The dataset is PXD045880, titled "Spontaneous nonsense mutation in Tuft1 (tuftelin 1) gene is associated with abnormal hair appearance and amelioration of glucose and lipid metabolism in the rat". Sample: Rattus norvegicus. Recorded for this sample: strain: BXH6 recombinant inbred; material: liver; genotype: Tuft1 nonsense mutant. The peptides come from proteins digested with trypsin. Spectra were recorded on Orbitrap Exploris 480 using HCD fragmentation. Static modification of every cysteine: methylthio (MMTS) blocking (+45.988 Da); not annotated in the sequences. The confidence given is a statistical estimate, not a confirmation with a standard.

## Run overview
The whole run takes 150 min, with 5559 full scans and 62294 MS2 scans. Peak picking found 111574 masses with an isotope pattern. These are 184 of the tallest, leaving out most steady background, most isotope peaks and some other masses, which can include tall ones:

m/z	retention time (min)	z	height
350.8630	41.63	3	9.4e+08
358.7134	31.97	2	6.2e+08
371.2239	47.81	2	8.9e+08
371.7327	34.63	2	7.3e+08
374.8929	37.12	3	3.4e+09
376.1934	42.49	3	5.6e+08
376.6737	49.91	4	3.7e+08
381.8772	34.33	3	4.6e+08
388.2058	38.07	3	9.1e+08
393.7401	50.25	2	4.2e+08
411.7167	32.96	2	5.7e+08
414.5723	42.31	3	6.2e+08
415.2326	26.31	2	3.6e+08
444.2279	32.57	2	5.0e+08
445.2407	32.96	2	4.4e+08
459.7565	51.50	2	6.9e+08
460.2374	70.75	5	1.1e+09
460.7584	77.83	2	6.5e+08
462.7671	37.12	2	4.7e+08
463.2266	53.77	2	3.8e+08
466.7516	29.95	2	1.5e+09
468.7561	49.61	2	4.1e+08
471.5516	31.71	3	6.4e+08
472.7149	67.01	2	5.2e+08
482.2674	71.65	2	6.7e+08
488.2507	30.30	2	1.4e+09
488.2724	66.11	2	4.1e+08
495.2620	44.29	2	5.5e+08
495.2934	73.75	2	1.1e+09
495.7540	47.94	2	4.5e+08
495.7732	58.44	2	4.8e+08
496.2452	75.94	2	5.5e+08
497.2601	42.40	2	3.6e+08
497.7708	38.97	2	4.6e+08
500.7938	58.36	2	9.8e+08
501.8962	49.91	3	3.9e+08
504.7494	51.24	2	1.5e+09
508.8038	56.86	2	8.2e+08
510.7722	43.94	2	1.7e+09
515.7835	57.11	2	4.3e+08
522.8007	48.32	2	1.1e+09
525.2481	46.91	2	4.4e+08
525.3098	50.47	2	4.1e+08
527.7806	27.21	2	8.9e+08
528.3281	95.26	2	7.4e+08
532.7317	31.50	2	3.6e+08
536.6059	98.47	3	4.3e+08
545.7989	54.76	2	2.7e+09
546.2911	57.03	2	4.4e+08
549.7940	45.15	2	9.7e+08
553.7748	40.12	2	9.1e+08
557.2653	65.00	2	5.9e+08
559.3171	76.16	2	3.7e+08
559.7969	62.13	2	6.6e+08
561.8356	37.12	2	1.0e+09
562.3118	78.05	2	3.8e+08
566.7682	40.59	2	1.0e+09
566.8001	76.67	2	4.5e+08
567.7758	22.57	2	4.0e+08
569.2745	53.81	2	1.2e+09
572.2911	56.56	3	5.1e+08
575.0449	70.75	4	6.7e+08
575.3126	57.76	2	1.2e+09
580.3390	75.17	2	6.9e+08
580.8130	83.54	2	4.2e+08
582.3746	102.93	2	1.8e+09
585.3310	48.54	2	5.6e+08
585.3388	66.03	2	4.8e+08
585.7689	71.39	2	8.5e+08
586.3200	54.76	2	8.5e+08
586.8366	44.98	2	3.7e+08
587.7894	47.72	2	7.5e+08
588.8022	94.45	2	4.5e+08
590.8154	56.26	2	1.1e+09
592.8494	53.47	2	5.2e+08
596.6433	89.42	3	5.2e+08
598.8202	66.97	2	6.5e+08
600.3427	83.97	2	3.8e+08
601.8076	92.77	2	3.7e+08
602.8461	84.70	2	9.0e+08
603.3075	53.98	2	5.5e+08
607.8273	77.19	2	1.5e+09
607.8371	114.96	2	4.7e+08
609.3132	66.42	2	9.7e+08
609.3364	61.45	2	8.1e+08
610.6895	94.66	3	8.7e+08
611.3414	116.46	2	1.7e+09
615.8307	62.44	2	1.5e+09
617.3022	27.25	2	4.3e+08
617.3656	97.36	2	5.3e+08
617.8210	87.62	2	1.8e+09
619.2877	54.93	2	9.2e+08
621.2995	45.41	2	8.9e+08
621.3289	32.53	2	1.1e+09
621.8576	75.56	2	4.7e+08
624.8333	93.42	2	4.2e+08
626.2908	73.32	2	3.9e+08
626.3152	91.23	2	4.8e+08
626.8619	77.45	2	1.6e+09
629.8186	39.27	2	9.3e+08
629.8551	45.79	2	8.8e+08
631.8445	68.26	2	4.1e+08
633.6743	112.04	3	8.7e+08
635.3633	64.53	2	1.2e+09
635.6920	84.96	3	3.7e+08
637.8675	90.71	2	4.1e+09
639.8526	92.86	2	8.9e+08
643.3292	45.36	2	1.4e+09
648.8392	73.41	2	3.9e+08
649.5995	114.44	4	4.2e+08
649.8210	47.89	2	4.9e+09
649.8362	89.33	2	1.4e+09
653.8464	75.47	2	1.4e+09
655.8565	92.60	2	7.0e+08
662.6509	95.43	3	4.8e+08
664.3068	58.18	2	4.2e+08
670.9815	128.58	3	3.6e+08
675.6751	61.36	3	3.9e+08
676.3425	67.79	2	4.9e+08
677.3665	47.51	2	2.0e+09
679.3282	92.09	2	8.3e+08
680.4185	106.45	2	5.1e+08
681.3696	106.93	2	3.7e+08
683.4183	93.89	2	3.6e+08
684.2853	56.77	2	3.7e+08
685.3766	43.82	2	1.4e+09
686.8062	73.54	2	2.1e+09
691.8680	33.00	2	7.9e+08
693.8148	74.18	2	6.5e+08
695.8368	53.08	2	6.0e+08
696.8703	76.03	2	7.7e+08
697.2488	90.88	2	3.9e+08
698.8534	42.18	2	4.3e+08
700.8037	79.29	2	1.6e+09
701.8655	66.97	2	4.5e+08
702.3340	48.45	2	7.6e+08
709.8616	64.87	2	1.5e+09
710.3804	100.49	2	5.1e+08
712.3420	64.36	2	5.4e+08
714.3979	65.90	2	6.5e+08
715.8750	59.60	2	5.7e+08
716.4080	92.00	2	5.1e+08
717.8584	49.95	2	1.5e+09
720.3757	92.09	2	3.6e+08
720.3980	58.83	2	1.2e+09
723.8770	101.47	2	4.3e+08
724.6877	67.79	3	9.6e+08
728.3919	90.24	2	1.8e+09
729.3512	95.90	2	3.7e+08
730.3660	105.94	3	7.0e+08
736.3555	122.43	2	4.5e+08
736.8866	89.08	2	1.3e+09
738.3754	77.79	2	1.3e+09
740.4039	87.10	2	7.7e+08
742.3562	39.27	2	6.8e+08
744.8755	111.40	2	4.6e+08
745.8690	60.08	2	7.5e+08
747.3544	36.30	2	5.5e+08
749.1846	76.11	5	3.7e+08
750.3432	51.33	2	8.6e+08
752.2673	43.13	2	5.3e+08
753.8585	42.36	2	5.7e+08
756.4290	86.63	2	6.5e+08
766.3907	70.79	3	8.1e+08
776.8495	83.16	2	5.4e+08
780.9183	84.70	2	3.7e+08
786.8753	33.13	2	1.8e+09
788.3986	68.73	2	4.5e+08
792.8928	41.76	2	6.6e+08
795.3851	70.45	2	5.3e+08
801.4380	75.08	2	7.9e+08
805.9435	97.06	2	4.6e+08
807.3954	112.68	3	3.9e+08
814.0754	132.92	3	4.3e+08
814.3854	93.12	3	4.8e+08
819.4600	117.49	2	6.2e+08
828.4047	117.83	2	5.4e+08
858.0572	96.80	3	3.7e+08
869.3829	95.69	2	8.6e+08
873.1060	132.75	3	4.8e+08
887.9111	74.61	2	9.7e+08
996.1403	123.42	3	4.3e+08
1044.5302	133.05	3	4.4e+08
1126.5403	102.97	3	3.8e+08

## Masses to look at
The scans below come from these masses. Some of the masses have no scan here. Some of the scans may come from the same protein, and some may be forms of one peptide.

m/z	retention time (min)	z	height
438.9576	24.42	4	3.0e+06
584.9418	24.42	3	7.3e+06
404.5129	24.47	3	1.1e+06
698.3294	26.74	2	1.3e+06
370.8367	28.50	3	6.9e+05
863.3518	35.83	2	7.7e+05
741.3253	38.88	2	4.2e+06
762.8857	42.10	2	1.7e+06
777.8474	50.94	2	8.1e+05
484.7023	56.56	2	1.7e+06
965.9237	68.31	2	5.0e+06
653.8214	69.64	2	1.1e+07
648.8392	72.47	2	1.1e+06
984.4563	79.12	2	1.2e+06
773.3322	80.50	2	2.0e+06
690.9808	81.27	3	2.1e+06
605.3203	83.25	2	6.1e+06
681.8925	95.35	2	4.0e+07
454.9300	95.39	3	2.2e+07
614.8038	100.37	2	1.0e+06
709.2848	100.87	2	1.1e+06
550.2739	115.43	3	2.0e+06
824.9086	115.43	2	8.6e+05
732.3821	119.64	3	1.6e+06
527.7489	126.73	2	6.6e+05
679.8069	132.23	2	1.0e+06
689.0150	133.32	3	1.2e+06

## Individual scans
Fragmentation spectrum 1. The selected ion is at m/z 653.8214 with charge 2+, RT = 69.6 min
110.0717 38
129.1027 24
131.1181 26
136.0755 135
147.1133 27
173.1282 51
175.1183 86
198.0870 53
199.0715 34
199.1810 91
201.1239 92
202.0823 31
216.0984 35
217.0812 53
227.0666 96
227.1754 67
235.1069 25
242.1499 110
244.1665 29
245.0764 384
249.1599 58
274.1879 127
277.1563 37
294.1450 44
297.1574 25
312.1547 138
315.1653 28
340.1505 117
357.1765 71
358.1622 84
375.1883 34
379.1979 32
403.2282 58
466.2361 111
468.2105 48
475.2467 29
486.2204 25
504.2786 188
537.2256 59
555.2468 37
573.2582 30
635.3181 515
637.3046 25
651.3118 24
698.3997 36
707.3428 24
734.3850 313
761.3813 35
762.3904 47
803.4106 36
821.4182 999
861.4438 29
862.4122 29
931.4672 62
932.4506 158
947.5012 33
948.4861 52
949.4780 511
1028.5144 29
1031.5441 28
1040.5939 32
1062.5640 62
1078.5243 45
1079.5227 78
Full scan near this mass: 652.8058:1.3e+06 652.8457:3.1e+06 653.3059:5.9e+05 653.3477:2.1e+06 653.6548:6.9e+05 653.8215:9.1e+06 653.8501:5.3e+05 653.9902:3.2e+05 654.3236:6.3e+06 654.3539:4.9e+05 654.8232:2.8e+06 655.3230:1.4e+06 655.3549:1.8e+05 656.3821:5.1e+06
Ions assigned: 175.12 = y(1), 274.19 = y(2), 403.23 = y(3), 504.28 = y(4), 635.32 = y(5), 734.39 = y(6), 821.42 = y(7), 949.48 = y(8), 475.25 = y(8)++, 1062.56 = y(9), 245.08 = b(2), 358.16 = b(3), 486.22 = b(4), 573.26 = b(5), 803.41 = y(7)-H2O, 931.47 = y(8)-H2O, 932.45 = y(8)-NH3, 466.24 = y(8)-H2O++, 227.07 = b(2)-H2O, 340.15 = b(3)-H2O, 468.21 = b(4)-H2O, 555.25 = b(5)-H2O, 217.08 = a(2), 198.09 = internal QS-H2O, 216.10 = internal QS, 242.15 = internal IQ, 297.16 = internal QSV-H2O, 315.17 = internal QSV, 357.18 = internal DIQ
Candidate: EDIQSVMTEVR - firm, 99%

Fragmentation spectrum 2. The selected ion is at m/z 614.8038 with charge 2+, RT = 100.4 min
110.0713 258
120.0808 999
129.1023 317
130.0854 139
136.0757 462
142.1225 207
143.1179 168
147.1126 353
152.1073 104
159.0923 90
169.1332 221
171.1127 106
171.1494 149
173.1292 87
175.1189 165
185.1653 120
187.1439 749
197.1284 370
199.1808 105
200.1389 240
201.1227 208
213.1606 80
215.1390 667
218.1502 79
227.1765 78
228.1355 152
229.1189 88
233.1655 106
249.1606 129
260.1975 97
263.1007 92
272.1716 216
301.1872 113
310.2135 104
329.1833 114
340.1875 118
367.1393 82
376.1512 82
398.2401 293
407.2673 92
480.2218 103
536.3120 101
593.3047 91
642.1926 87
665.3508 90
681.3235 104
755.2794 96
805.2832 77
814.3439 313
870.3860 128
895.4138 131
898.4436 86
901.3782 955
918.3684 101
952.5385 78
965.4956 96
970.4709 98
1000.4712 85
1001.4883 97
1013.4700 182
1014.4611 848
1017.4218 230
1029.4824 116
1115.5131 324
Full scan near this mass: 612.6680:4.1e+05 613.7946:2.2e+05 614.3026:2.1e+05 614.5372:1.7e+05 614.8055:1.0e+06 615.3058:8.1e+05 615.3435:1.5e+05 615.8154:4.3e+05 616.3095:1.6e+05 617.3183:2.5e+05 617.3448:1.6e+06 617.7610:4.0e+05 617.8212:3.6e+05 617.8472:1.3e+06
Ions assigned: 147.11 = y(1), 260.20 = y(2), 407.27 = y(3), 536.31 = y(4), 665.35 = y(5), 814.34 = y(6), 901.38 = y(7), 1014.46 = y(8), 1115.51 = y(9), 215.14 = b(2), 129.10 = y(1)-H2O, 130.09 = y(1)-NH3, 197.13 = b(2)-H2O, 310.21 = b(3)-H2O, 187.14 = a(2), 173.13 = internal LS-CO, 201.12 = internal LS, 120.08 = F immonium
Candidate: LTLSCEEFIK - firm, 99%

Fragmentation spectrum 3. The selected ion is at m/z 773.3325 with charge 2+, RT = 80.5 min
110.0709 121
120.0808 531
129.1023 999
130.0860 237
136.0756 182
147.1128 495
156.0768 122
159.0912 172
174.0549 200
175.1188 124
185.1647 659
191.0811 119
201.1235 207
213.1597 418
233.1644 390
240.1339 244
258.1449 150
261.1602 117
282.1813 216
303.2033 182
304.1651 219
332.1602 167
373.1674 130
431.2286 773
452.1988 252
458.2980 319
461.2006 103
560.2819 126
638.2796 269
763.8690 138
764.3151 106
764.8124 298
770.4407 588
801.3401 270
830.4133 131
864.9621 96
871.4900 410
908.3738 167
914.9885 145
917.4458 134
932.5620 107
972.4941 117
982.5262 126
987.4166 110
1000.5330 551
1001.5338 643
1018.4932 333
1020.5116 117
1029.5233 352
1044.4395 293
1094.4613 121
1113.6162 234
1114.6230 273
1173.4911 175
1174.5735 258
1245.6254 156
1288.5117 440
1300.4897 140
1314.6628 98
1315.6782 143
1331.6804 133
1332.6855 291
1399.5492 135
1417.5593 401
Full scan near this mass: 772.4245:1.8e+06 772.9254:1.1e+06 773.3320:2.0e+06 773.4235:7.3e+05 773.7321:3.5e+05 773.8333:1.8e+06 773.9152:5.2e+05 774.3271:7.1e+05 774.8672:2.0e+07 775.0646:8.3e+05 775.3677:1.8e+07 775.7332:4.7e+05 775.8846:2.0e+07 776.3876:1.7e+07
Ions assigned: 147.11 = y(1), 303.20 = y(3), 452.20 = y(4), 638.28 = y(5), 801.34 = y(6), 987.42 = y(7), 1044.44 = y(8), 1173.49 = y(9), 1288.51 = y(10), 1417.56 = y(11), 258.14 = b(2), 373.17 = b(3), 908.37 = b(7), 1094.46 = b(8), 1300.49 = b(10), 1399.55 = b(11), 129.10 = y(1)-H2O, 130.09 = y(1)-NH3, 240.13 = b(2)-H2O, 764.32 = precursor-H2O++, 764.81 = precursor-NH3++, 136.08 = Y immonium, 159.09 = W immonium
Candidate: KEDEGWYWCGVK - firm, 99%

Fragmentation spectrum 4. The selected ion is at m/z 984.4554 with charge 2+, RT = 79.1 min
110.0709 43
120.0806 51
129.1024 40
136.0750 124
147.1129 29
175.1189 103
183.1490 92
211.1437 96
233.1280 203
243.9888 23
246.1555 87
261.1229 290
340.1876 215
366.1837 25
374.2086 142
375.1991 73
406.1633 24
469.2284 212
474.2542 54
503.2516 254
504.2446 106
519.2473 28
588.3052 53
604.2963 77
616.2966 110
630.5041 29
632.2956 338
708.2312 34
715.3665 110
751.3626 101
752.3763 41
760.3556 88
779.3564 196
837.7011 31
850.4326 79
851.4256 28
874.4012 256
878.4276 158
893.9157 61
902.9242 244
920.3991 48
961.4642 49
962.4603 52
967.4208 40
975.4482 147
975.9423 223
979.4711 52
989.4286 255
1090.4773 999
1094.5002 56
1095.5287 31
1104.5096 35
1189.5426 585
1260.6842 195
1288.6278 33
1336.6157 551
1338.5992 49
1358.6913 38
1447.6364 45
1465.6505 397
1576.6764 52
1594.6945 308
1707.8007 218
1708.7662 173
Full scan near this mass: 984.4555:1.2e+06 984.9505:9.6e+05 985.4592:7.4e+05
Ions assigned: 175.12 = y(1), 246.16 = y(2), 375.20 = y(3), 504.24 = y(4), 760.36 = y(6), 874.40 = y(7), 989.43 = y(8), 1090.48 = y(9), 1189.54 = y(10), 1465.65 = y(12), 1594.69 = y(13), 1707.80 = y(14), 902.92 = y(15)++, 261.12 = b(2), 374.21 = b(3), 503.25 = b(4), 632.30 = b(5), 779.36 = b(6), 878.43 = b(7), 979.47 = b(8), 1094.50 = b(9), 1336.62 = b(11), 893.92 = y(15)-H2O++, 961.46 = b(8)-H2O, 1447.64 = b(12)-NH3, 1576.68 = b(13)-NH3, 233.13 = a(2), 604.30 = a(5), 751.36 = a(6), 850.43 = a(7), 975.45 = precursor-H2O++, 975.94 = precursor-NH3++, 183.15 = internal PL-CO, 211.14 = internal PL, 340.19 = internal PLE, 406.16 = internal EEF, 469.23 = internal PLEE, 519.25 = internal LEEF, 616.30 = internal PLEEF, 715.37 = internal PLEEFV, 120.08 = F immonium, 136.08 = Y immonium, 962.46 = b(8)-H2O isotope
Candidate: YPLEEFVTDNQQEEAR - firm, 99%

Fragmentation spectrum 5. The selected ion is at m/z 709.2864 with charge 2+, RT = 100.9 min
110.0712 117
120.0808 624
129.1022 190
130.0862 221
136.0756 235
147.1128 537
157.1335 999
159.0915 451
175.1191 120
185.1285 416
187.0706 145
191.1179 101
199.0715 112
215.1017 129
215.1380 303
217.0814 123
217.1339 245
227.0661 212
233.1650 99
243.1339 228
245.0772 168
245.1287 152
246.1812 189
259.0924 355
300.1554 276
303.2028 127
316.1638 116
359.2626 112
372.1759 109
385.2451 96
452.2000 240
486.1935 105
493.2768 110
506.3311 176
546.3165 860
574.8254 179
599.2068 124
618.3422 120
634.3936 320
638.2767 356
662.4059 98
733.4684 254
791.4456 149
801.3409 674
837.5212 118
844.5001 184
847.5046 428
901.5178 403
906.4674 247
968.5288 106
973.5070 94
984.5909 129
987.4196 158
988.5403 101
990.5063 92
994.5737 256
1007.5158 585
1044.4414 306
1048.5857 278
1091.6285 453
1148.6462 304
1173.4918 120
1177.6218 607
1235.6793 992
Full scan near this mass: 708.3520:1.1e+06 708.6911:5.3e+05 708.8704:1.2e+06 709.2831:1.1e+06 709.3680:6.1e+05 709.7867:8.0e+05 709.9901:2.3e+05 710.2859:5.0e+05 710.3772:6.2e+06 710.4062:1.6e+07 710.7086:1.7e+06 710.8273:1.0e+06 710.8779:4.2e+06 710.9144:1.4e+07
Compared with scan 3, this peptide measures about 128.09 Da lighter. The peaks in common include that scan's y(1), y(3), y(4), y(5), y(6), y(7), y(8) and y(9). Shifted by that mass: scan 3's b(3) to 245.08 (b(2) here).
Ions assigned: 147.11 = y(1), 246.18 = y(2), 303.20 = y(3), 452.20 = y(4), 638.28 = y(5), 801.34 = y(6), 987.42 = y(7), 1044.44 = y(8), 1173.49 = y(9), 245.08 = b(2), 129.10 = y(1)-H2O, 130.09 = y(1)-NH3, 227.07 = b(2)-H2O, 599.21 = b(5)-H2O, 217.08 = a(2), 136.08 = Y immonium, 159.09 = W immonium
Candidate: EDEGWYWCGVK - firm, 99%

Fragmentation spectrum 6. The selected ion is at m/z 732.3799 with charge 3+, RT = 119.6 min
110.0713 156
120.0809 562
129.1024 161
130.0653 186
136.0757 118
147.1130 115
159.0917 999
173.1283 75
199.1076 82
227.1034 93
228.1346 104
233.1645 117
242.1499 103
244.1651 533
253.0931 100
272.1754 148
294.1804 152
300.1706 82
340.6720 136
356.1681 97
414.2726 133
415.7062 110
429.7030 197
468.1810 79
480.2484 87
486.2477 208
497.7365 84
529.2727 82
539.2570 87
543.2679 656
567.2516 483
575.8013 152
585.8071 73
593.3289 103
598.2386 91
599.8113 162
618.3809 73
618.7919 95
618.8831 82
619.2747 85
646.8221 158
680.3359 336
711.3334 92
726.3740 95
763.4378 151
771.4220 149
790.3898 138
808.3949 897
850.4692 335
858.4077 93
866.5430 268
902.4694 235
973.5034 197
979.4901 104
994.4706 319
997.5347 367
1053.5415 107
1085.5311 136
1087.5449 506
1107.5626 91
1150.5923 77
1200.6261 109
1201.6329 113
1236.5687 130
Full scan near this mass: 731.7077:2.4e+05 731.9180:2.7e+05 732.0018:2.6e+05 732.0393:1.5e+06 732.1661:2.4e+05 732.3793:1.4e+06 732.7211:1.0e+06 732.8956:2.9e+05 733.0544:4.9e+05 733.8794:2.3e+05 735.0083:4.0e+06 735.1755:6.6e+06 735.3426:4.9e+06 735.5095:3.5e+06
Ions assigned: 147.11 = y(1), 294.18 = y(2), 480.25 = y(4), 593.33 = y(5), 763.44 = y(7), 850.47 = y(8), 997.53 = y(9), 253.09 = b(2), 711.33 = b(6), 356.17 = b(6)++, 858.41 = b(7), 429.70 = b(7)++, 486.25 = b(8)++, 1085.53 = b(9), 543.27 = b(9)++, 599.81 = b(10)++, 129.10 = y(1)-H2O, 726.37 = precursor-H2O+++, 110.07 = H immonium, 120.08 = F immonium
Candidate: DHHAHLFLNIFSGILADFK - good, 90%
Likely interfering peptide: HTDNVIQWLNAMDEIGLPK [z=3] - 244.17 = y(2), 414.27 = y(4), 468.18 = b(4), 567.25 = b(5), 680.34 = b(6), 771.42 = y(7), 808.39 = b(7), 902.47 = y(8), 973.50 = y(9), 994.47 = b(8), 1087.54 = y(10), 1107.56 = b(9), 1200.63 = y(11)

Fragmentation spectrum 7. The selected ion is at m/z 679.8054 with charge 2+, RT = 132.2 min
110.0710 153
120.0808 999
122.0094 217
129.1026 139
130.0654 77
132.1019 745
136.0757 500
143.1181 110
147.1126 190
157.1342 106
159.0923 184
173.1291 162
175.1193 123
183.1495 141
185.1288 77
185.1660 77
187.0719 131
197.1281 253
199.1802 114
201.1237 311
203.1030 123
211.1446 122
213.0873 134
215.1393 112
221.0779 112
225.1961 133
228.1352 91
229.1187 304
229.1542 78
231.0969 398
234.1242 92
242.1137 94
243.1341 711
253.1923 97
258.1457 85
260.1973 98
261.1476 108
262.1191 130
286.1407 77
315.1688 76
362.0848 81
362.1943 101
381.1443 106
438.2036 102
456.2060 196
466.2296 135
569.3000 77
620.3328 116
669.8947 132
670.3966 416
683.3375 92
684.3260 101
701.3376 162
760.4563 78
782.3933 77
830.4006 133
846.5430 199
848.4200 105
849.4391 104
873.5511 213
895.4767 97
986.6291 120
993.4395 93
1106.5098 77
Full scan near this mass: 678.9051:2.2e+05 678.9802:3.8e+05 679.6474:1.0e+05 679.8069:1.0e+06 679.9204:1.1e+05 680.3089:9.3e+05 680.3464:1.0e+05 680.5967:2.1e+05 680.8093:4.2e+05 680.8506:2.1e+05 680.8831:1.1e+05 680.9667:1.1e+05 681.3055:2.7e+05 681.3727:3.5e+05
Ions assigned: 132.10 = y(1), 261.15 = y(2), 362.19 = y(3), 229.12 = b(2), 286.14 = b(3), 701.34 = b(7), 848.42 = b(8), 243.13 = y(2)-H2O, 456.21 = b(5)-H2O, 569.30 = b(6)-H2O, 683.34 = b(7)-H2O, 684.33 = b(7)-NH3, 830.40 = b(8)-H2O, 201.12 = a(2), 258.15 = a(3), 315.17 = internal SLN, 120.08 = F immonium
Candidate: LDGTSLNFCTEL - firm, 99%

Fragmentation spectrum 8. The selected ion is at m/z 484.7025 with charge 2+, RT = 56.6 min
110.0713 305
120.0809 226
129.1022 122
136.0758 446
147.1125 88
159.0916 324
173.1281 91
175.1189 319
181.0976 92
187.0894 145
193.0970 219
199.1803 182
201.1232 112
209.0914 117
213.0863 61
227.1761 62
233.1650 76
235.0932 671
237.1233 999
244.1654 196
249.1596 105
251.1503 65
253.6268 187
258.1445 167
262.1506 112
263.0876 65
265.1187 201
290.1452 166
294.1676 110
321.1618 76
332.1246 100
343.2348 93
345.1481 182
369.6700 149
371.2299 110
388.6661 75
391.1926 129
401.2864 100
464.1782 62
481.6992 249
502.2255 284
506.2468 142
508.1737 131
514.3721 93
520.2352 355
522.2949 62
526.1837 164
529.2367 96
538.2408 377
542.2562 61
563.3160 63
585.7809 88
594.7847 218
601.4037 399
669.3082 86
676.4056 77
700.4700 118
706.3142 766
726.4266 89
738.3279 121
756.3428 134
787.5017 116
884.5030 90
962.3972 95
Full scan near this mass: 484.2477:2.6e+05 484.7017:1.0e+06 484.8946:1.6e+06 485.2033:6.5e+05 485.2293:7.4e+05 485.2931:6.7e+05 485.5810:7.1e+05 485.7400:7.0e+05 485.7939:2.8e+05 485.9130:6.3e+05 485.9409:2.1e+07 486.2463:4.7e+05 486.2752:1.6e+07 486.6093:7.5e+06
Ions assigned: 175.12 = y(1), 262.15 = y(2), 391.19 = y(3), 520.24 = y(4), 706.31 = y(5), 263.09 = b(2), 502.23 = y(4)-H2O, 345.15 = y(5)-NH3++, 235.09 = a(2), 159.09 = W immonium
Candidate: CLWEESR - good, 95%

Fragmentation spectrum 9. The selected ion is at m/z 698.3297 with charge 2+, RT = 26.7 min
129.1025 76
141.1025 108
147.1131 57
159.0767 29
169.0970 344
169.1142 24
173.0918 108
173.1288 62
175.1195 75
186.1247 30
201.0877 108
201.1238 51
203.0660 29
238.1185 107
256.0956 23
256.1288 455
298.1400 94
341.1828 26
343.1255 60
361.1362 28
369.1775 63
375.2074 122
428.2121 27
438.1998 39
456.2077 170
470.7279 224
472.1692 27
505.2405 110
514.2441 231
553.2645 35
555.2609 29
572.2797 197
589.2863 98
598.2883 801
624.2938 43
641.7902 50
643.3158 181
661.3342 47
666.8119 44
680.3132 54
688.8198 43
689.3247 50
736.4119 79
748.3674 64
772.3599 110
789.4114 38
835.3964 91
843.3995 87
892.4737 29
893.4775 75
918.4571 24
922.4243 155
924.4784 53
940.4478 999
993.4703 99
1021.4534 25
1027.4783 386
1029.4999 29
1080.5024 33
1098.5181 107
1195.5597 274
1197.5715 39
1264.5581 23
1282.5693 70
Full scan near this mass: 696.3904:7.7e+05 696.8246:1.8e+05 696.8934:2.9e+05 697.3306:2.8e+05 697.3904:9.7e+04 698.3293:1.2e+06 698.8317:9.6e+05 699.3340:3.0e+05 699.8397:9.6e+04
Ions assigned: 175.12 = y(1), 572.28 = y(5), 643.32 = y(6), 772.36 = y(7), 843.40 = y(8), 940.45 = y(9), 470.73 = y(9)++, 1027.48 = y(10), 514.24 = y(10)++, 1098.52 = y(11), 1195.56 = y(12), 598.29 = y(12)++, 201.09 = b(2), 298.14 = b(3), 369.18 = b(4), 456.21 = b(5), 553.26 = b(6), 624.29 = b(7), 505.24 = y(10)-H2O++, 1080.50 = y(11)-H2O, 589.29 = y(12)-H2O++, 438.20 = b(5)-H2O, 173.09 = a(2), 341.18 = a(4), 428.21 = a(5), 689.32 = precursor-H2O++, 141.10 = internal PA-CO, 159.08 = internal AS, 169.10 = internal PA, 238.12 = internal PAS-H2O, 256.13 = internal PAS
Candidate: AEPASPAEAPQGDR - firm, 99%

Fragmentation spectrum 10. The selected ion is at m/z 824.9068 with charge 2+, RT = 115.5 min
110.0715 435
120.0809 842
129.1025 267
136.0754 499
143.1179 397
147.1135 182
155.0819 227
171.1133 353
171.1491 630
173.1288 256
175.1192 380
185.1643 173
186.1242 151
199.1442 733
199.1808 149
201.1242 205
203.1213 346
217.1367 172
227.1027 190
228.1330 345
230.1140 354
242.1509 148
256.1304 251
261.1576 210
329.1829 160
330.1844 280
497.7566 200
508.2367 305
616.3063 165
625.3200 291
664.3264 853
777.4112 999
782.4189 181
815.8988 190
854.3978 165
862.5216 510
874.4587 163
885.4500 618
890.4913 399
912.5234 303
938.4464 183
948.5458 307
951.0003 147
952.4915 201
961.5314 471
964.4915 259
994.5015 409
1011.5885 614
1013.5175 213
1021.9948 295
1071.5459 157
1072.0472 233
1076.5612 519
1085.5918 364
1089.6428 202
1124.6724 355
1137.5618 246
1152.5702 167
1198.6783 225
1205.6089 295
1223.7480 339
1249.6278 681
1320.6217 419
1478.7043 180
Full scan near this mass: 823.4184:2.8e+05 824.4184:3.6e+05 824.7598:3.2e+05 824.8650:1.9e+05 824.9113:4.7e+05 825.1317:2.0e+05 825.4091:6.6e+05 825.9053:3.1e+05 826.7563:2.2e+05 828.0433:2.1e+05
Ions assigned: 175.12 = y(1), 508.24 = y(4), 664.33 = y(6), 777.41 = y(7), 890.49 = y(8), 961.53 = y(9), 1076.56 = y(10), 1205.61 = y(11), 1320.62 = y(12), 1478.70 = y(14), 171.11 = b(2), 228.13 = b(3), 329.18 = b(4), 854.40 = b(9)-H2O, 143.12 = a(2), 815.90 = precursor-H2O++
Candidate: GLGTDEDAIIGVLACR - firm, 99%

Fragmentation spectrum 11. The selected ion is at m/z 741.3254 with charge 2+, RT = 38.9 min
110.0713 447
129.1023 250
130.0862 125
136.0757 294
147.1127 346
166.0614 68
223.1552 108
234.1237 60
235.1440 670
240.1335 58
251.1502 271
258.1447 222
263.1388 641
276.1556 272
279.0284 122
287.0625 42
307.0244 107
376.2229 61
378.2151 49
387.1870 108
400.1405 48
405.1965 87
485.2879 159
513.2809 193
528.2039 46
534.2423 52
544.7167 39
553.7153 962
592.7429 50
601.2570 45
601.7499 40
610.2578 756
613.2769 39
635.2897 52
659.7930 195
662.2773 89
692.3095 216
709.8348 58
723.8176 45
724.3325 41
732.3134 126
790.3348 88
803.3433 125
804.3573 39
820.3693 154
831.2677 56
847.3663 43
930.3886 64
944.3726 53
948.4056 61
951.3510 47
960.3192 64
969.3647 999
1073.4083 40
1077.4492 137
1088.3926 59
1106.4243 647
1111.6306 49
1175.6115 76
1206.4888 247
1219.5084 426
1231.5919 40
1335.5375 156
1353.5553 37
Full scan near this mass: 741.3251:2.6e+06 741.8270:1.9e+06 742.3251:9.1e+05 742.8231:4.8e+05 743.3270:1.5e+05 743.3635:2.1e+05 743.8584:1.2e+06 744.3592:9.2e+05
Ions assigned: 147.11 = y(1), 276.16 = y(2), 405.20 = y(3), 534.24 = y(4), 635.29 = y(5), 692.31 = y(6), 820.37 = y(7), 969.36 = y(8), 1106.42 = y(9), 553.72 = y(9)++, 1219.51 = y(10), 610.26 = y(10)++, 659.79 = y(11)++, 263.14 = b(2), 376.22 = b(3), 513.28 = b(4), 662.28 = b(5), 790.33 = b(6), 847.37 = b(7), 948.41 = b(8), 1077.45 = b(9), 1206.49 = b(10), 1335.54 = b(11), 129.10 = y(1)-H2O, 130.09 = y(1)-NH3, 258.14 = y(2)-H2O, 387.19 = y(3)-H2O, 803.34 = y(7)-NH3, 951.35 = y(8)-H2O, 601.26 = y(10)-H2O++, 601.75 = y(10)-NH3++, 930.39 = b(8)-H2O, 235.14 = a(2), 485.29 = a(4), 732.31 = precursor-H2O++, 223.16 = internal LH-CO, 251.15 = internal LH, 287.06 = internal HC, 528.20 = internal LHCQ, 110.07 = H immonium, 136.08 = Y immonium
Candidate: YVLHCQGTEEEK - firm, 99%

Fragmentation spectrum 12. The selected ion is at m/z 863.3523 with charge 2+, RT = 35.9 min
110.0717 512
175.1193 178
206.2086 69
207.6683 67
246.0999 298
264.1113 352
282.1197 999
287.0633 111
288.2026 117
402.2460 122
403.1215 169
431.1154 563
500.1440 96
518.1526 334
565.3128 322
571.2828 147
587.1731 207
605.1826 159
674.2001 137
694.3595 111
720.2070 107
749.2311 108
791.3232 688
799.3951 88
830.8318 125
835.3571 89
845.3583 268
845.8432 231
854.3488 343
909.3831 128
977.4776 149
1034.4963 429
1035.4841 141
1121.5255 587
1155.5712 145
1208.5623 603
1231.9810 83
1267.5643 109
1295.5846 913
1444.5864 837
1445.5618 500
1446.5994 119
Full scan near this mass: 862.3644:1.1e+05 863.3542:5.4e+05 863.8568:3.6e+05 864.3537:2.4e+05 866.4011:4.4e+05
Ions assigned: 175.12 = y(1), 288.20 = y(2), 402.25 = y(3), 565.31 = y(4), 694.36 = y(5), 977.48 = y(8), 1034.50 = y(9), 1121.53 = y(10), 1208.56 = y(11), 1295.58 = y(12), 1444.59 = y(13), 791.32 = y(14)++, 282.12 = b(3), 431.12 = b(4), 518.15 = b(5), 605.18 = b(6), 749.23 = b(8), 264.11 = b(3)-H2O, 500.14 = b(5)-H2O, 587.17 = b(6)-H2O, 674.20 = b(7)-H2O, 403.12 = a(4), 854.35 = precursor-H2O++, 287.06 = internal HC, 110.07 = H immonium
Candidate: GSHCSSSGDPAEYNLR - firm, 98%

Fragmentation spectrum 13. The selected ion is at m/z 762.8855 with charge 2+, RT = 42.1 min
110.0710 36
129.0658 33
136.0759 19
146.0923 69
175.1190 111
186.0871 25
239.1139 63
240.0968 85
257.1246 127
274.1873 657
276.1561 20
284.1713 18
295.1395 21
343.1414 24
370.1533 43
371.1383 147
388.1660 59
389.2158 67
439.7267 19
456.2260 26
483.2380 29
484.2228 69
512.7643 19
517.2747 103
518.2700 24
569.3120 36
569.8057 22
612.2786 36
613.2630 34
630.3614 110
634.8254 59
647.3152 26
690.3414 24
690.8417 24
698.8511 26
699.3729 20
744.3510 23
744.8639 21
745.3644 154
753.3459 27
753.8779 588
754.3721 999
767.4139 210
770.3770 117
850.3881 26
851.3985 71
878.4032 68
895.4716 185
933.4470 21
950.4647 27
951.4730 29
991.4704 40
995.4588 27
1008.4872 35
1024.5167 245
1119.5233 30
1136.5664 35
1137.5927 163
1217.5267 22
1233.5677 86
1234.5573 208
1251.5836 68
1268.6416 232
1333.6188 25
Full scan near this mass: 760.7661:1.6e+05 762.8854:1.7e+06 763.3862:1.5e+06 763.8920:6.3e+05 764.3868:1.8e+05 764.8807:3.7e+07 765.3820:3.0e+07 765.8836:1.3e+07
Ions assigned: 175.12 = y(1), 274.19 = y(2), 389.22 = y(3), 517.27 = y(4), 630.36 = y(5), 767.41 = y(6), 895.47 = y(7), 1024.52 = y(8), 512.76 = y(8)++, 1137.59 = y(9), 569.31 = y(9)++, 1268.64 = y(10), 634.83 = y(10)++, 698.85 = y(11)++, 257.12 = b(2), 388.17 = b(3), 1008.49 = b(8), 1136.57 = b(9), 1251.58 = b(10), 439.73 = y(7)-NH3++, 690.34 = y(11)-NH3++, 239.11 = b(2)-H2O, 240.10 = b(2)-NH3, 370.15 = b(3)-H2O, 371.14 = b(3)-NH3, 483.24 = b(4)-H2O, 484.22 = b(4)-NH3, 612.28 = b(5)-H2O, 613.26 = b(5)-NH3, 991.47 = b(8)-NH3, 1119.52 = b(9)-NH3, 1233.57 = b(10)-H2O, 1234.56 = b(10)-NH3, 1333.62 = b(11)-NH3, 753.88 = precursor-H2O++, 754.37 = precursor-NH3++, 110.07 = H immonium, 690.84 = y(11)-NH3++ isotope
Candidate: QQMLEQHLQDVR - firm, 99%

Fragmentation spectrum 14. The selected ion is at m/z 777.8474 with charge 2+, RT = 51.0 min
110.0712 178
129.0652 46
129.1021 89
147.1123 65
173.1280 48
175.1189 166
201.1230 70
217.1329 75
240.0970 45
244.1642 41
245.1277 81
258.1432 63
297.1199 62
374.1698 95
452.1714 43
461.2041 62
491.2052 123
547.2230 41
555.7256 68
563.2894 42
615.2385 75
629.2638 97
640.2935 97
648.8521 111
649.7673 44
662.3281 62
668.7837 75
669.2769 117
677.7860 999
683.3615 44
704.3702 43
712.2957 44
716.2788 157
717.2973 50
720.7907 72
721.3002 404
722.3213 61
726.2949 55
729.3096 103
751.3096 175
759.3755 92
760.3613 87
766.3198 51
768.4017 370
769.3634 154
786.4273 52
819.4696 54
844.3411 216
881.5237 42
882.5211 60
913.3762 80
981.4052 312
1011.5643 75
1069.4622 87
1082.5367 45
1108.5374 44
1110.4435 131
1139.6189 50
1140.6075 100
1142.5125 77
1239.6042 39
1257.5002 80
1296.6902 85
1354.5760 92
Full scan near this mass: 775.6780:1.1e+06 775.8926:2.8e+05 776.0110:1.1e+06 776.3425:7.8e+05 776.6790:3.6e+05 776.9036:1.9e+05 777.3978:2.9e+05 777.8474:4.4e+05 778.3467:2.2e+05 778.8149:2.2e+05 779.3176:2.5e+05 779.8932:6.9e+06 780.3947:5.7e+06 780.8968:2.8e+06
Ions assigned: 175.12 = y(1), 452.17 = y(3), 615.24 = y(4), 716.28 = y(5), 844.34 = y(6), 981.41 = y(7), 491.21 = y(7)++, 1110.44 = y(8), 555.73 = y(8)++, 1257.50 = y(9), 629.26 = y(9)++, 1354.58 = y(10), 677.79 = y(10)++, 721.30 = y(11)++, 201.12 = b(2), 668.78 = y(10)-H2O++, 669.28 = y(10)-NH3++, 712.30 = y(11)-H2O++, 173.13 = a(2), 217.13 = internal PF-CO, 245.13 = internal PF, 374.17 = internal PFE, 461.20 = internal SPFE, 110.07 = H immonium
Candidate: ISPFEHQTYCQR - firm, 99%

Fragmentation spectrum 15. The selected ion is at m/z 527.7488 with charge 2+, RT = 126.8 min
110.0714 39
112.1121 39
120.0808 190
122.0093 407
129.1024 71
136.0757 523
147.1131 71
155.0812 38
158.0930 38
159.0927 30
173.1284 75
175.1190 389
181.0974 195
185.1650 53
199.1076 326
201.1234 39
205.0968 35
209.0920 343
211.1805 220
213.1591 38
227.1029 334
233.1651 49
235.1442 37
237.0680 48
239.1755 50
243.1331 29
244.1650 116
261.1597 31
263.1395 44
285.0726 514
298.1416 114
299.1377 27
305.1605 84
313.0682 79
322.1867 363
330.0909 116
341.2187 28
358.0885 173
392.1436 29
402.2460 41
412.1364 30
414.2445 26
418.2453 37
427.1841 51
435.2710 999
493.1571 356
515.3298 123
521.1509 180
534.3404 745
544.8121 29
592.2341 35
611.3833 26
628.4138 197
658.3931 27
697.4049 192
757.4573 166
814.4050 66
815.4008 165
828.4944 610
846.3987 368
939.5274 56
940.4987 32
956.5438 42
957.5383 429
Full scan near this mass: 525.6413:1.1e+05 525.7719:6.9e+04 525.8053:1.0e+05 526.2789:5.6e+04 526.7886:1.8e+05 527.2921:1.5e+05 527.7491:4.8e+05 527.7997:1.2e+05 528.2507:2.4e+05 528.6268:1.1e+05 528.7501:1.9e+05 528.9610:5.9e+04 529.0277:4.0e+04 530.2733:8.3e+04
Ions assigned: 175.12 = y(1), 322.19 = y(2), 435.27 = y(3), 534.34 = y(4), 697.40 = y(5), 846.40 = y(6), 209.09 = b(2), 358.09 = b(3), 521.15 = b(4), 158.09 = y(1)-NH3, 305.16 = y(2)-NH3, 418.25 = y(3)-NH3, 181.10 = a(2), 330.09 = a(3), 493.16 = a(4), 185.17 = internal VL-CO, 213.16 = internal VL, 233.17 = internal LF-CO, 235.14 = internal YV-CO, 261.16 = internal LF, 263.14 = internal YV, 285.07 = internal CY-CO, 313.07 = internal CY, 412.14 = internal CYV, 120.08 = F immonium, 136.08 = Y immonium
Candidate: (-17.03)-QPCYVLFR - firm, 99%

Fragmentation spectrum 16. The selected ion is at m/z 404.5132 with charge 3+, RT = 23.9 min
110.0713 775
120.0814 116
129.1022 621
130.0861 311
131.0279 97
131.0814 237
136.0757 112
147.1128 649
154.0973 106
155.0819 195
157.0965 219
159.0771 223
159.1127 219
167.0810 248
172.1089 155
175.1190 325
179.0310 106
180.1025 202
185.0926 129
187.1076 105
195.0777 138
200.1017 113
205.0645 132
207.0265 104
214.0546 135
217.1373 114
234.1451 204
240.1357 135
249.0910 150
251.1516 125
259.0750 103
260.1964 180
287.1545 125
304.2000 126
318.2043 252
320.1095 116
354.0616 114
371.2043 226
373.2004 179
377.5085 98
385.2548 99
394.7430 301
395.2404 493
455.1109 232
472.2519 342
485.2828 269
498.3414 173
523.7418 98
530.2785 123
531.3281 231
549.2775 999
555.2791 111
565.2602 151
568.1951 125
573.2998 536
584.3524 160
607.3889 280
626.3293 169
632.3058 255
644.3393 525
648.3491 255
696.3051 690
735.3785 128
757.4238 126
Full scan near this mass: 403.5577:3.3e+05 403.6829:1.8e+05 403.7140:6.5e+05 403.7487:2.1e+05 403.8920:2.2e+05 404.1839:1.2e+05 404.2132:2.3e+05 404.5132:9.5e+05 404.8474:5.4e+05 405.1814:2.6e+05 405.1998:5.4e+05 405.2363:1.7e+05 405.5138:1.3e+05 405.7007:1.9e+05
Ions assigned: 147.11 = y(1), 234.15 = y(2), 371.20 = y(3), 472.25 = y(4), 573.30 = y(5), 287.15 = y(5)++, 644.34 = y(6), 757.42 = y(7), 249.09 = b(2), 455.11 = b(4), 568.20 = b(5), 129.10 = y(1)-H2O, 130.09 = y(1)-NH3, 626.33 = y(6)-H2O, 185.09 = b(2)-CH4SO, 320.11 = internal GCL, 354.06 = internal M(+15.99)GC, 110.07 = H immonium
Candidate: TM(+15.99)GCLATTHSK - firm, 99%

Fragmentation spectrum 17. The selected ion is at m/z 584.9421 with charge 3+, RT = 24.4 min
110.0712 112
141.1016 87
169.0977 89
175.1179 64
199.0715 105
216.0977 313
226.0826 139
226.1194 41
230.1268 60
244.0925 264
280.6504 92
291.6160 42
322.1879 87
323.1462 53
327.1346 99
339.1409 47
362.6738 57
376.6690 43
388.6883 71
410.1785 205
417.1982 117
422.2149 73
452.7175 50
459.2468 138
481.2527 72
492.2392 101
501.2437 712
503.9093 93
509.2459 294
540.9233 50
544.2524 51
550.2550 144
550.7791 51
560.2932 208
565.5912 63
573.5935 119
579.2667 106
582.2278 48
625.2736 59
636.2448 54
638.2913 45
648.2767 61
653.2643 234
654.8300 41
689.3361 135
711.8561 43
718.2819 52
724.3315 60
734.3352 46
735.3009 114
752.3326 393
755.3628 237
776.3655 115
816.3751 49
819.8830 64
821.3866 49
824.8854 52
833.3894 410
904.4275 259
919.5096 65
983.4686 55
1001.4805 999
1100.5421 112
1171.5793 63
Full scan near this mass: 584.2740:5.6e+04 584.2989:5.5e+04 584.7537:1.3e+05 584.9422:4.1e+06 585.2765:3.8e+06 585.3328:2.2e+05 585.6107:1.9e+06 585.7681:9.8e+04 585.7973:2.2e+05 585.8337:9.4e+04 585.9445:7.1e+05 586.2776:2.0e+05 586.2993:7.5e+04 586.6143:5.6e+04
Ions assigned: 175.12 = y(1), 322.19 = y(2), 459.25 = y(3), 230.13 = y(3)++, 560.29 = y(4), 280.65 = y(4)++, 689.34 = y(5), 776.37 = y(6), 388.69 = y(6)++, 833.39 = y(7), 417.20 = y(7)++, 904.43 = y(8), 452.72 = y(8)++, 1001.48 = y(9), 501.24 = y(9)++, 1100.54 = y(10), 550.78 = y(10)++, 1171.58 = y(11), 654.83 = y(12)++, 755.36 = y(15)++, 503.91 = y(15)+++, 819.88 = y(16)++, 244.09 = b(2), 582.23 = b(6), 291.62 = b(6)++, 653.26 = b(7), 327.13 = b(7)++, 752.33 = b(8), 376.67 = b(8)++, 983.47 = y(9)-H2O, 492.24 = y(9)-H2O++, 226.08 = b(2)-H2O, 735.30 = b(8)-NH3, 216.10 = a(2), 724.33 = a(8), 579.27 = precursor-NH3+++, 141.10 = internal PA-CO, 169.10 = internal PA, 226.12 = internal PAG, 323.15 = internal GGHA, 339.14 = internal SGGH, 110.07 = H immonium
Candidate: NESGGHAVPAGSETHFR - firm, 99%

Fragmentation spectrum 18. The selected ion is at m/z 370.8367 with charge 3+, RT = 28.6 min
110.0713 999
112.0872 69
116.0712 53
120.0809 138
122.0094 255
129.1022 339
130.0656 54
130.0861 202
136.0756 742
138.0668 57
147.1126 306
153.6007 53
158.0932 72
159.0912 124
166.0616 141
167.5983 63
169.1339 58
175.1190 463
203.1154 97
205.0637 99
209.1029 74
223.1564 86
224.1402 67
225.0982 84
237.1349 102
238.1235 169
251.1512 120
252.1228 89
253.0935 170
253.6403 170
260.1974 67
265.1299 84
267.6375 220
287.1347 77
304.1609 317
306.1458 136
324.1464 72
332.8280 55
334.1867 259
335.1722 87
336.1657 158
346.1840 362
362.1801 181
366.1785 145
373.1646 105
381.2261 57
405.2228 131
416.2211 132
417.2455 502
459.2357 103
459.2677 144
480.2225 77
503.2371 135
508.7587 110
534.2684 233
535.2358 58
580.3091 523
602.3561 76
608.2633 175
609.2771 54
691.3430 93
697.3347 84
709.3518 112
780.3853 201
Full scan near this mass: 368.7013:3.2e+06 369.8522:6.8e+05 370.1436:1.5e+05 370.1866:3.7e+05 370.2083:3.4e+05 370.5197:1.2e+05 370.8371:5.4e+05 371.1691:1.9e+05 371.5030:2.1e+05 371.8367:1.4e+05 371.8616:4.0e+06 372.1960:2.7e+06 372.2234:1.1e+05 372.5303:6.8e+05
Ions assigned: 175.12 = y(1), 346.18 = y(3), 459.27 = y(4), 608.26 = y(5), 373.16 = y(6)++, 253.09 = b(2), 366.18 = b(3), 503.24 = b(4), 252.12 = b(4)++, 158.09 = y(1)-NH3, 225.10 = a(2), 110.07 = H immonium, 112.09 = R-NH3 immonium
Candidate: DHIHCLGNR - firm, 99%

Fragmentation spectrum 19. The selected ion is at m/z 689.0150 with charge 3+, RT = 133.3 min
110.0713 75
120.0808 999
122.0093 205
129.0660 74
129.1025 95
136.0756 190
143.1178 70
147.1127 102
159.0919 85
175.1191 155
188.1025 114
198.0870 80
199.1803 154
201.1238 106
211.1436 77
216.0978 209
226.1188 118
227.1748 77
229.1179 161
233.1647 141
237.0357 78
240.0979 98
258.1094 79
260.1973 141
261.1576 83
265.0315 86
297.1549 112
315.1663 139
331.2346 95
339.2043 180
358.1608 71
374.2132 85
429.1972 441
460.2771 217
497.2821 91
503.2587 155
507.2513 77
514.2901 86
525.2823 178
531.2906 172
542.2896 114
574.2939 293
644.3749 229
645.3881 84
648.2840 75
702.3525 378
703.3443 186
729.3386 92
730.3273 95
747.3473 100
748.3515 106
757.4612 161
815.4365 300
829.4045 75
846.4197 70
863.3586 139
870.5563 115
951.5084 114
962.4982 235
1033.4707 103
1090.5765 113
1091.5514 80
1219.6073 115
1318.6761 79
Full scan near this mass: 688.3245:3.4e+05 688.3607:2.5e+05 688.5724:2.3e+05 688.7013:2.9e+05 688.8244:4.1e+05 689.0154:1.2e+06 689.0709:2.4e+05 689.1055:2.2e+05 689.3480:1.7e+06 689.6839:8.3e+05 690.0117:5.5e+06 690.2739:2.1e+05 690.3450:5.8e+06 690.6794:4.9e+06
Ions assigned: 175.12 = y(1), 374.21 = y(3), 503.26 = y(4), 574.29 = y(5), 702.35 = y(6), 815.44 = y(7), 962.50 = y(8), 1219.61 = y(10), 1318.68 = y(11), 216.10 = b(2), 315.17 = b(3), 648.28 = b(6), 747.35 = b(7), 846.42 = b(8), 198.09 = b(2)-H2O, 297.15 = b(3)-H2O, 729.34 = b(7)-H2O, 730.33 = b(7)-NH3, 188.10 = a(2), 201.12 = internal TV, 229.12 = internal VE, 233.16 = internal FL-CO, 240.10 = internal EQ-H2O, 258.11 = internal EQ, 261.16 = internal FL, 120.08 = F immonium
Candidate: NTVLCAVVEQFLQAEQAR - firm, 99%

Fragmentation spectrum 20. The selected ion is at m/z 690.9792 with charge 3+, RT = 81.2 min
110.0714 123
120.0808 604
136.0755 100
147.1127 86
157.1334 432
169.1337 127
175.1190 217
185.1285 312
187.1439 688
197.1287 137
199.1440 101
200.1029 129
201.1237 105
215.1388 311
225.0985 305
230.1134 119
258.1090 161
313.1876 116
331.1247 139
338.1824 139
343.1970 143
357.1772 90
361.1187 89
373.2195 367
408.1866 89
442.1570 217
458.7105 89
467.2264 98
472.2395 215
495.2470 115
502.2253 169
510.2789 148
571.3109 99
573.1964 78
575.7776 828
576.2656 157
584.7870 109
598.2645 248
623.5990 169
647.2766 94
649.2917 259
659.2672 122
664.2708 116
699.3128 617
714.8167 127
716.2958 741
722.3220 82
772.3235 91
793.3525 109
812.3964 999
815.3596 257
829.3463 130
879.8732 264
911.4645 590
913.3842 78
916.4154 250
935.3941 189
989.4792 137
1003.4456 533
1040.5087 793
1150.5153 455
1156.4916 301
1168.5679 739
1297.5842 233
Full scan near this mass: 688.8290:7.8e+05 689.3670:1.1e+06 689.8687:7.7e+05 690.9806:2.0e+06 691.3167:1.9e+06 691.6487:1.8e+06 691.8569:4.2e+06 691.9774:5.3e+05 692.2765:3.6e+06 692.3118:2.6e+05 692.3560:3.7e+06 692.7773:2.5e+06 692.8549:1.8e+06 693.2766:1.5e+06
Ions assigned: 175.12 = y(1), 373.22 = y(3), 510.28 = y(4), 716.30 = y(6), 815.36 = y(7), 408.19 = y(7)++, 916.42 = y(8), 458.71 = y(8)++, 1003.45 = y(9), 502.23 = y(9)++, 1150.52 = y(10), 1297.58 = y(11), 649.29 = y(11)++, 714.82 = y(12)++, 772.32 = y(13)++, 829.35 = y(14)++, 879.87 = y(15)++, 185.13 = b(2), 313.19 = b(3), 935.39 = y(16)-NH3++, 157.13 = a(2), 331.12 = internal TND, 361.12 = internal NDM, 110.07 = H immonium, 120.08 = F immonium
Candidate: LAQTNDMFFSTVGCHPTR - firm, 99%
Likely interfering peptide: TLQEVLTMEYR [z=2] - 215.14 = b(2), 338.18 = y(2), 343.20 = b(3), 467.23 = y(3), 472.24 = b(4), 571.31 = b(5), 598.26 = y(4), 699.31 = y(5), 812.40 = y(6), 911.46 = y(7), 1040.51 = y(8), 1168.57 = y(9)

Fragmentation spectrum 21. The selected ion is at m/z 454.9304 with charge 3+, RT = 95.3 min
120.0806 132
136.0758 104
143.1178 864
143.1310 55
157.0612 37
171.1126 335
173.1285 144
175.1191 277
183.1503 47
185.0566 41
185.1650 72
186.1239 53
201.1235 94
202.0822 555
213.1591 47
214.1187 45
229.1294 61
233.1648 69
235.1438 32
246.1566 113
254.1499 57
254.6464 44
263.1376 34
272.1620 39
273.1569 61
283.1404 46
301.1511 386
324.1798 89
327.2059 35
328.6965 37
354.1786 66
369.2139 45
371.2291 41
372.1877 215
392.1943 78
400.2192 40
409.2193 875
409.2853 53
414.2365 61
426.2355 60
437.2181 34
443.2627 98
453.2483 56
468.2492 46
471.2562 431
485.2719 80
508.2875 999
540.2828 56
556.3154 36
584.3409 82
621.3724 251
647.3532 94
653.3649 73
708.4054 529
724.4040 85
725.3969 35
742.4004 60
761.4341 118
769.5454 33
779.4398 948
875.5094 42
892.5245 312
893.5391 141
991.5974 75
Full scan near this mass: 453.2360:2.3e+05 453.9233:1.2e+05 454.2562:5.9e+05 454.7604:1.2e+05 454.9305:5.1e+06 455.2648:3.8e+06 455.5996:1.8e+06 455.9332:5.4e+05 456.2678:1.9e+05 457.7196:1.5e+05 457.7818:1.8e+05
Ions assigned: 175.12 = y(1), 246.16 = y(2), 409.22 = y(3), 508.29 = y(4), 254.65 = y(4)++, 621.37 = y(5), 708.41 = y(6), 779.44 = y(7), 892.52 = y(8), 991.60 = y(9), 369.21 = y(10)+++, 171.11 = b(2), 372.19 = b(4), 471.26 = b(5), 584.34 = b(6), 229.13 = y(2)-NH3, 392.19 = y(3)-NH3, 761.43 = y(7)-H2O, 354.18 = b(4)-H2O, 453.25 = b(5)-H2O, 724.40 = b(8)-H2O, 143.12 = a(2), 443.26 = a(5), 173.13 = internal SL-CO, 185.17 = internal VI-CO, 186.12 = internal NV-CO, 201.12 = internal SL, 202.08 = internal SN, 213.16 = internal VI, 214.12 = internal NV, 235.14 = internal VY-CO, 254.15 = internal IAS-H2O, 263.14 = internal VY, 272.16 = internal IAS, 283.14 = internal VSN-H2O, 301.15 = internal VSN, 371.23 = internal VIAS, 400.22 = internal VSNV, 414.24 = internal SNVI, 136.08 = Y immonium
Candidate: AVSNVIASLVYAR - firm, 99%

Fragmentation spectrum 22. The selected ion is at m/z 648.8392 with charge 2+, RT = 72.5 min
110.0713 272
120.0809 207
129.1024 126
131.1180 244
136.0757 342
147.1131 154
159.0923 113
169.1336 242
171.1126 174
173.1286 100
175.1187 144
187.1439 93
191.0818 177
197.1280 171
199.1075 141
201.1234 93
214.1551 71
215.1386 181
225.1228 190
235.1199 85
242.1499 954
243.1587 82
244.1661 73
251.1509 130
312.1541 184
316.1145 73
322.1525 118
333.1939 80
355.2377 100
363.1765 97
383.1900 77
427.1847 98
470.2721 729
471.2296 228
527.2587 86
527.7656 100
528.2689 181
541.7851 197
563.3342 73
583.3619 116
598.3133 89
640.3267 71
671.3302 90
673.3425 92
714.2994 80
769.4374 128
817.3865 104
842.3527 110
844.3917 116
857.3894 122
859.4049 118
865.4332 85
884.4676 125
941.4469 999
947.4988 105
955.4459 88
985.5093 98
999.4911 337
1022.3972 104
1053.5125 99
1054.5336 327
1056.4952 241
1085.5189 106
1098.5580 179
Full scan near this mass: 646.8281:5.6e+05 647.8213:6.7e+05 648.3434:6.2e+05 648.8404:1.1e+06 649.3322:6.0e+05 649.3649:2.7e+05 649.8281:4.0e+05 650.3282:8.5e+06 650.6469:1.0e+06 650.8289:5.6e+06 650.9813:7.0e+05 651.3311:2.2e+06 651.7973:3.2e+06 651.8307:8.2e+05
Ions assigned: 175.12 = y(1), 470.27 = y(4), 583.36 = y(5), 769.44 = y(6), 884.47 = y(7), 999.49 = y(8), 1098.56 = y(9), 598.31 = y(10)++, 199.11 = b(2), 714.30 = b(6), 171.11 = a(2), 640.33 = precursor-NH3++, 312.15 = internal PVD, 427.18 = internal PVDD, 159.09 = W immonium
Candidate: TPVDDWIPPTR - good, 90%

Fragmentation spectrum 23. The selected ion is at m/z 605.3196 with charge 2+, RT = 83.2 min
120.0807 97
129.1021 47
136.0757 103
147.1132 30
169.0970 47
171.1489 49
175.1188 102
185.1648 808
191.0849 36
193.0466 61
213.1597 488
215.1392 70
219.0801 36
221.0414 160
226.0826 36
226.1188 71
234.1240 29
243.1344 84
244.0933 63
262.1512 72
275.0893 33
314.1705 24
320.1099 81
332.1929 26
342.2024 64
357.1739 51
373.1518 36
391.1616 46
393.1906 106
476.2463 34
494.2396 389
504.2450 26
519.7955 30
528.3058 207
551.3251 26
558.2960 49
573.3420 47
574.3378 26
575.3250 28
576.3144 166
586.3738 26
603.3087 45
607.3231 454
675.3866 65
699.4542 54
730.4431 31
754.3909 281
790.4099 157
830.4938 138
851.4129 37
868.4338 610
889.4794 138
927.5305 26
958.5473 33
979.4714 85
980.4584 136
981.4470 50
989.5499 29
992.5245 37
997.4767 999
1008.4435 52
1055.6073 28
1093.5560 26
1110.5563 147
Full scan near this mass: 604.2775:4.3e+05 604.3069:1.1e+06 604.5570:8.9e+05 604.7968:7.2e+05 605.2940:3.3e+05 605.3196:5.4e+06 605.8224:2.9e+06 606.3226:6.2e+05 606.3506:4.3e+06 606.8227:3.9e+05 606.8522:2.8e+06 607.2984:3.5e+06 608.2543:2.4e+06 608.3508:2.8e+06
Ions assigned: 175.12 = y(1), 262.15 = y(2), 393.19 = y(3), 494.24 = y(4), 607.32 = y(5), 754.39 = y(6), 868.43 = y(7), 997.48 = y(8), 1110.56 = y(9), 213.16 = b(2), 342.20 = b(3), 603.31 = b(5), 851.41 = y(7)-NH3, 979.47 = y(8)-H2O, 980.46 = y(8)-NH3, 185.16 = a(2), 191.08 = internal MS-CO, 215.14 = internal LT, 219.08 = internal MS, 226.08 = internal EN-H2O, 243.13 = internal LE, 244.09 = internal EN, 357.17 = internal LEN, 373.15 = internal ENF-H2O, 391.16 = internal ENF, 476.25 = internal NFLT, 504.25 = internal LENF, 120.08 = F immonium
Candidate: VLENFLTMSR - firm, 99%

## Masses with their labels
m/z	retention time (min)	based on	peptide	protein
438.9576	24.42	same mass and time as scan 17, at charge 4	NESGGHAVPAGSETHFR	Bola1
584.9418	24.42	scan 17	NESGGHAVPAGSETHFR	Bola1
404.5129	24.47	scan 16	TM(+15.99)GCLATTHSK	Abat
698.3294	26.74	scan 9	AEPASPAEAPQGDR	Mybbp1a
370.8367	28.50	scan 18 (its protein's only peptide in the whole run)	DHIHCLGNR	Tm2d3 (rests on one peptide)
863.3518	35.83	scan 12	GSHCSSSGDPAEYNLR	Lmna
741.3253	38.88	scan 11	YVLHCQGTEEEK	Etf1
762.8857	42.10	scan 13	QQMLEQHLQDVR	Stat3
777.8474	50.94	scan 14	ISPFEHQTYCQR	Mapk3 (or a close relative)
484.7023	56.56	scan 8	CLWEESR	Stat3
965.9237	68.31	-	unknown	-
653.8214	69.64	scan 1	EDIQSVMTEVR	Copb1
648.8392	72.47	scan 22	TPVDDWIPPTR	Trim25
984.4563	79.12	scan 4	YPLEEFVTDNQQEEAR	Abat
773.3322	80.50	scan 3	KEDEGWYWCGVK	Pigr
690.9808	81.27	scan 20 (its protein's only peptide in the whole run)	LAQTNDMFFSTVGCHPTR	Tatdn1 (rests on one peptide)
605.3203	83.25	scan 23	VLENFLTMSR	Trim25
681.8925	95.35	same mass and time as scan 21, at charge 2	AVSNVIASLVYAR	Cyp2d26
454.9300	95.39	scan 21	AVSNVIASLVYAR	Cyp2d26
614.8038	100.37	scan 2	LTLSCEEFIK	Ethe1
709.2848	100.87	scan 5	EDEGWYWCGVK	Pigr
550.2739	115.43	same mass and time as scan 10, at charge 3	GLGTDEDAIIGVLACR	Anxa4
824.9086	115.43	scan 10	GLGTDEDAIIGVLACR	Anxa4
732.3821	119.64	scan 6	DHHAHLFLNIFSGILADFK	Abat
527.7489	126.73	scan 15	(-17.03)-QPCYVLFR	Twf1
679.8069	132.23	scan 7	LDGTSLNFCTEL	Sult1c2
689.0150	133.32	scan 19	NTVLCAVVEQFLQAEQAR	Trim25

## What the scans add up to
- Scans 3 and 5: 2 peptides of Polymeric immunoglobulin receptor (Pigr, P15083). These scans cover residues 538-549 of its 769 residues.
- Scans 4, 6 and 16: 3 peptides of 4-aminobutyrate aminotransferase, mitochondrial (Abat, P50554). These scans cover residues 221-231, 253-268 and 482-500 of its 500 residues.
- Scans 8 and 13: 2 peptides of Signal transducer and activator of transcription 3 (Stat3, P52631). These scans cover residues 108-114 and 141-152 of its 770 residues.
- Scans 19, 22 and 23: 3 peptides of E3 ubiquitin/ISG15 ligase TRIM25 (Trim25, Q6P7B3). These scans cover residues 66-94 and 454-463 of its 643 residues.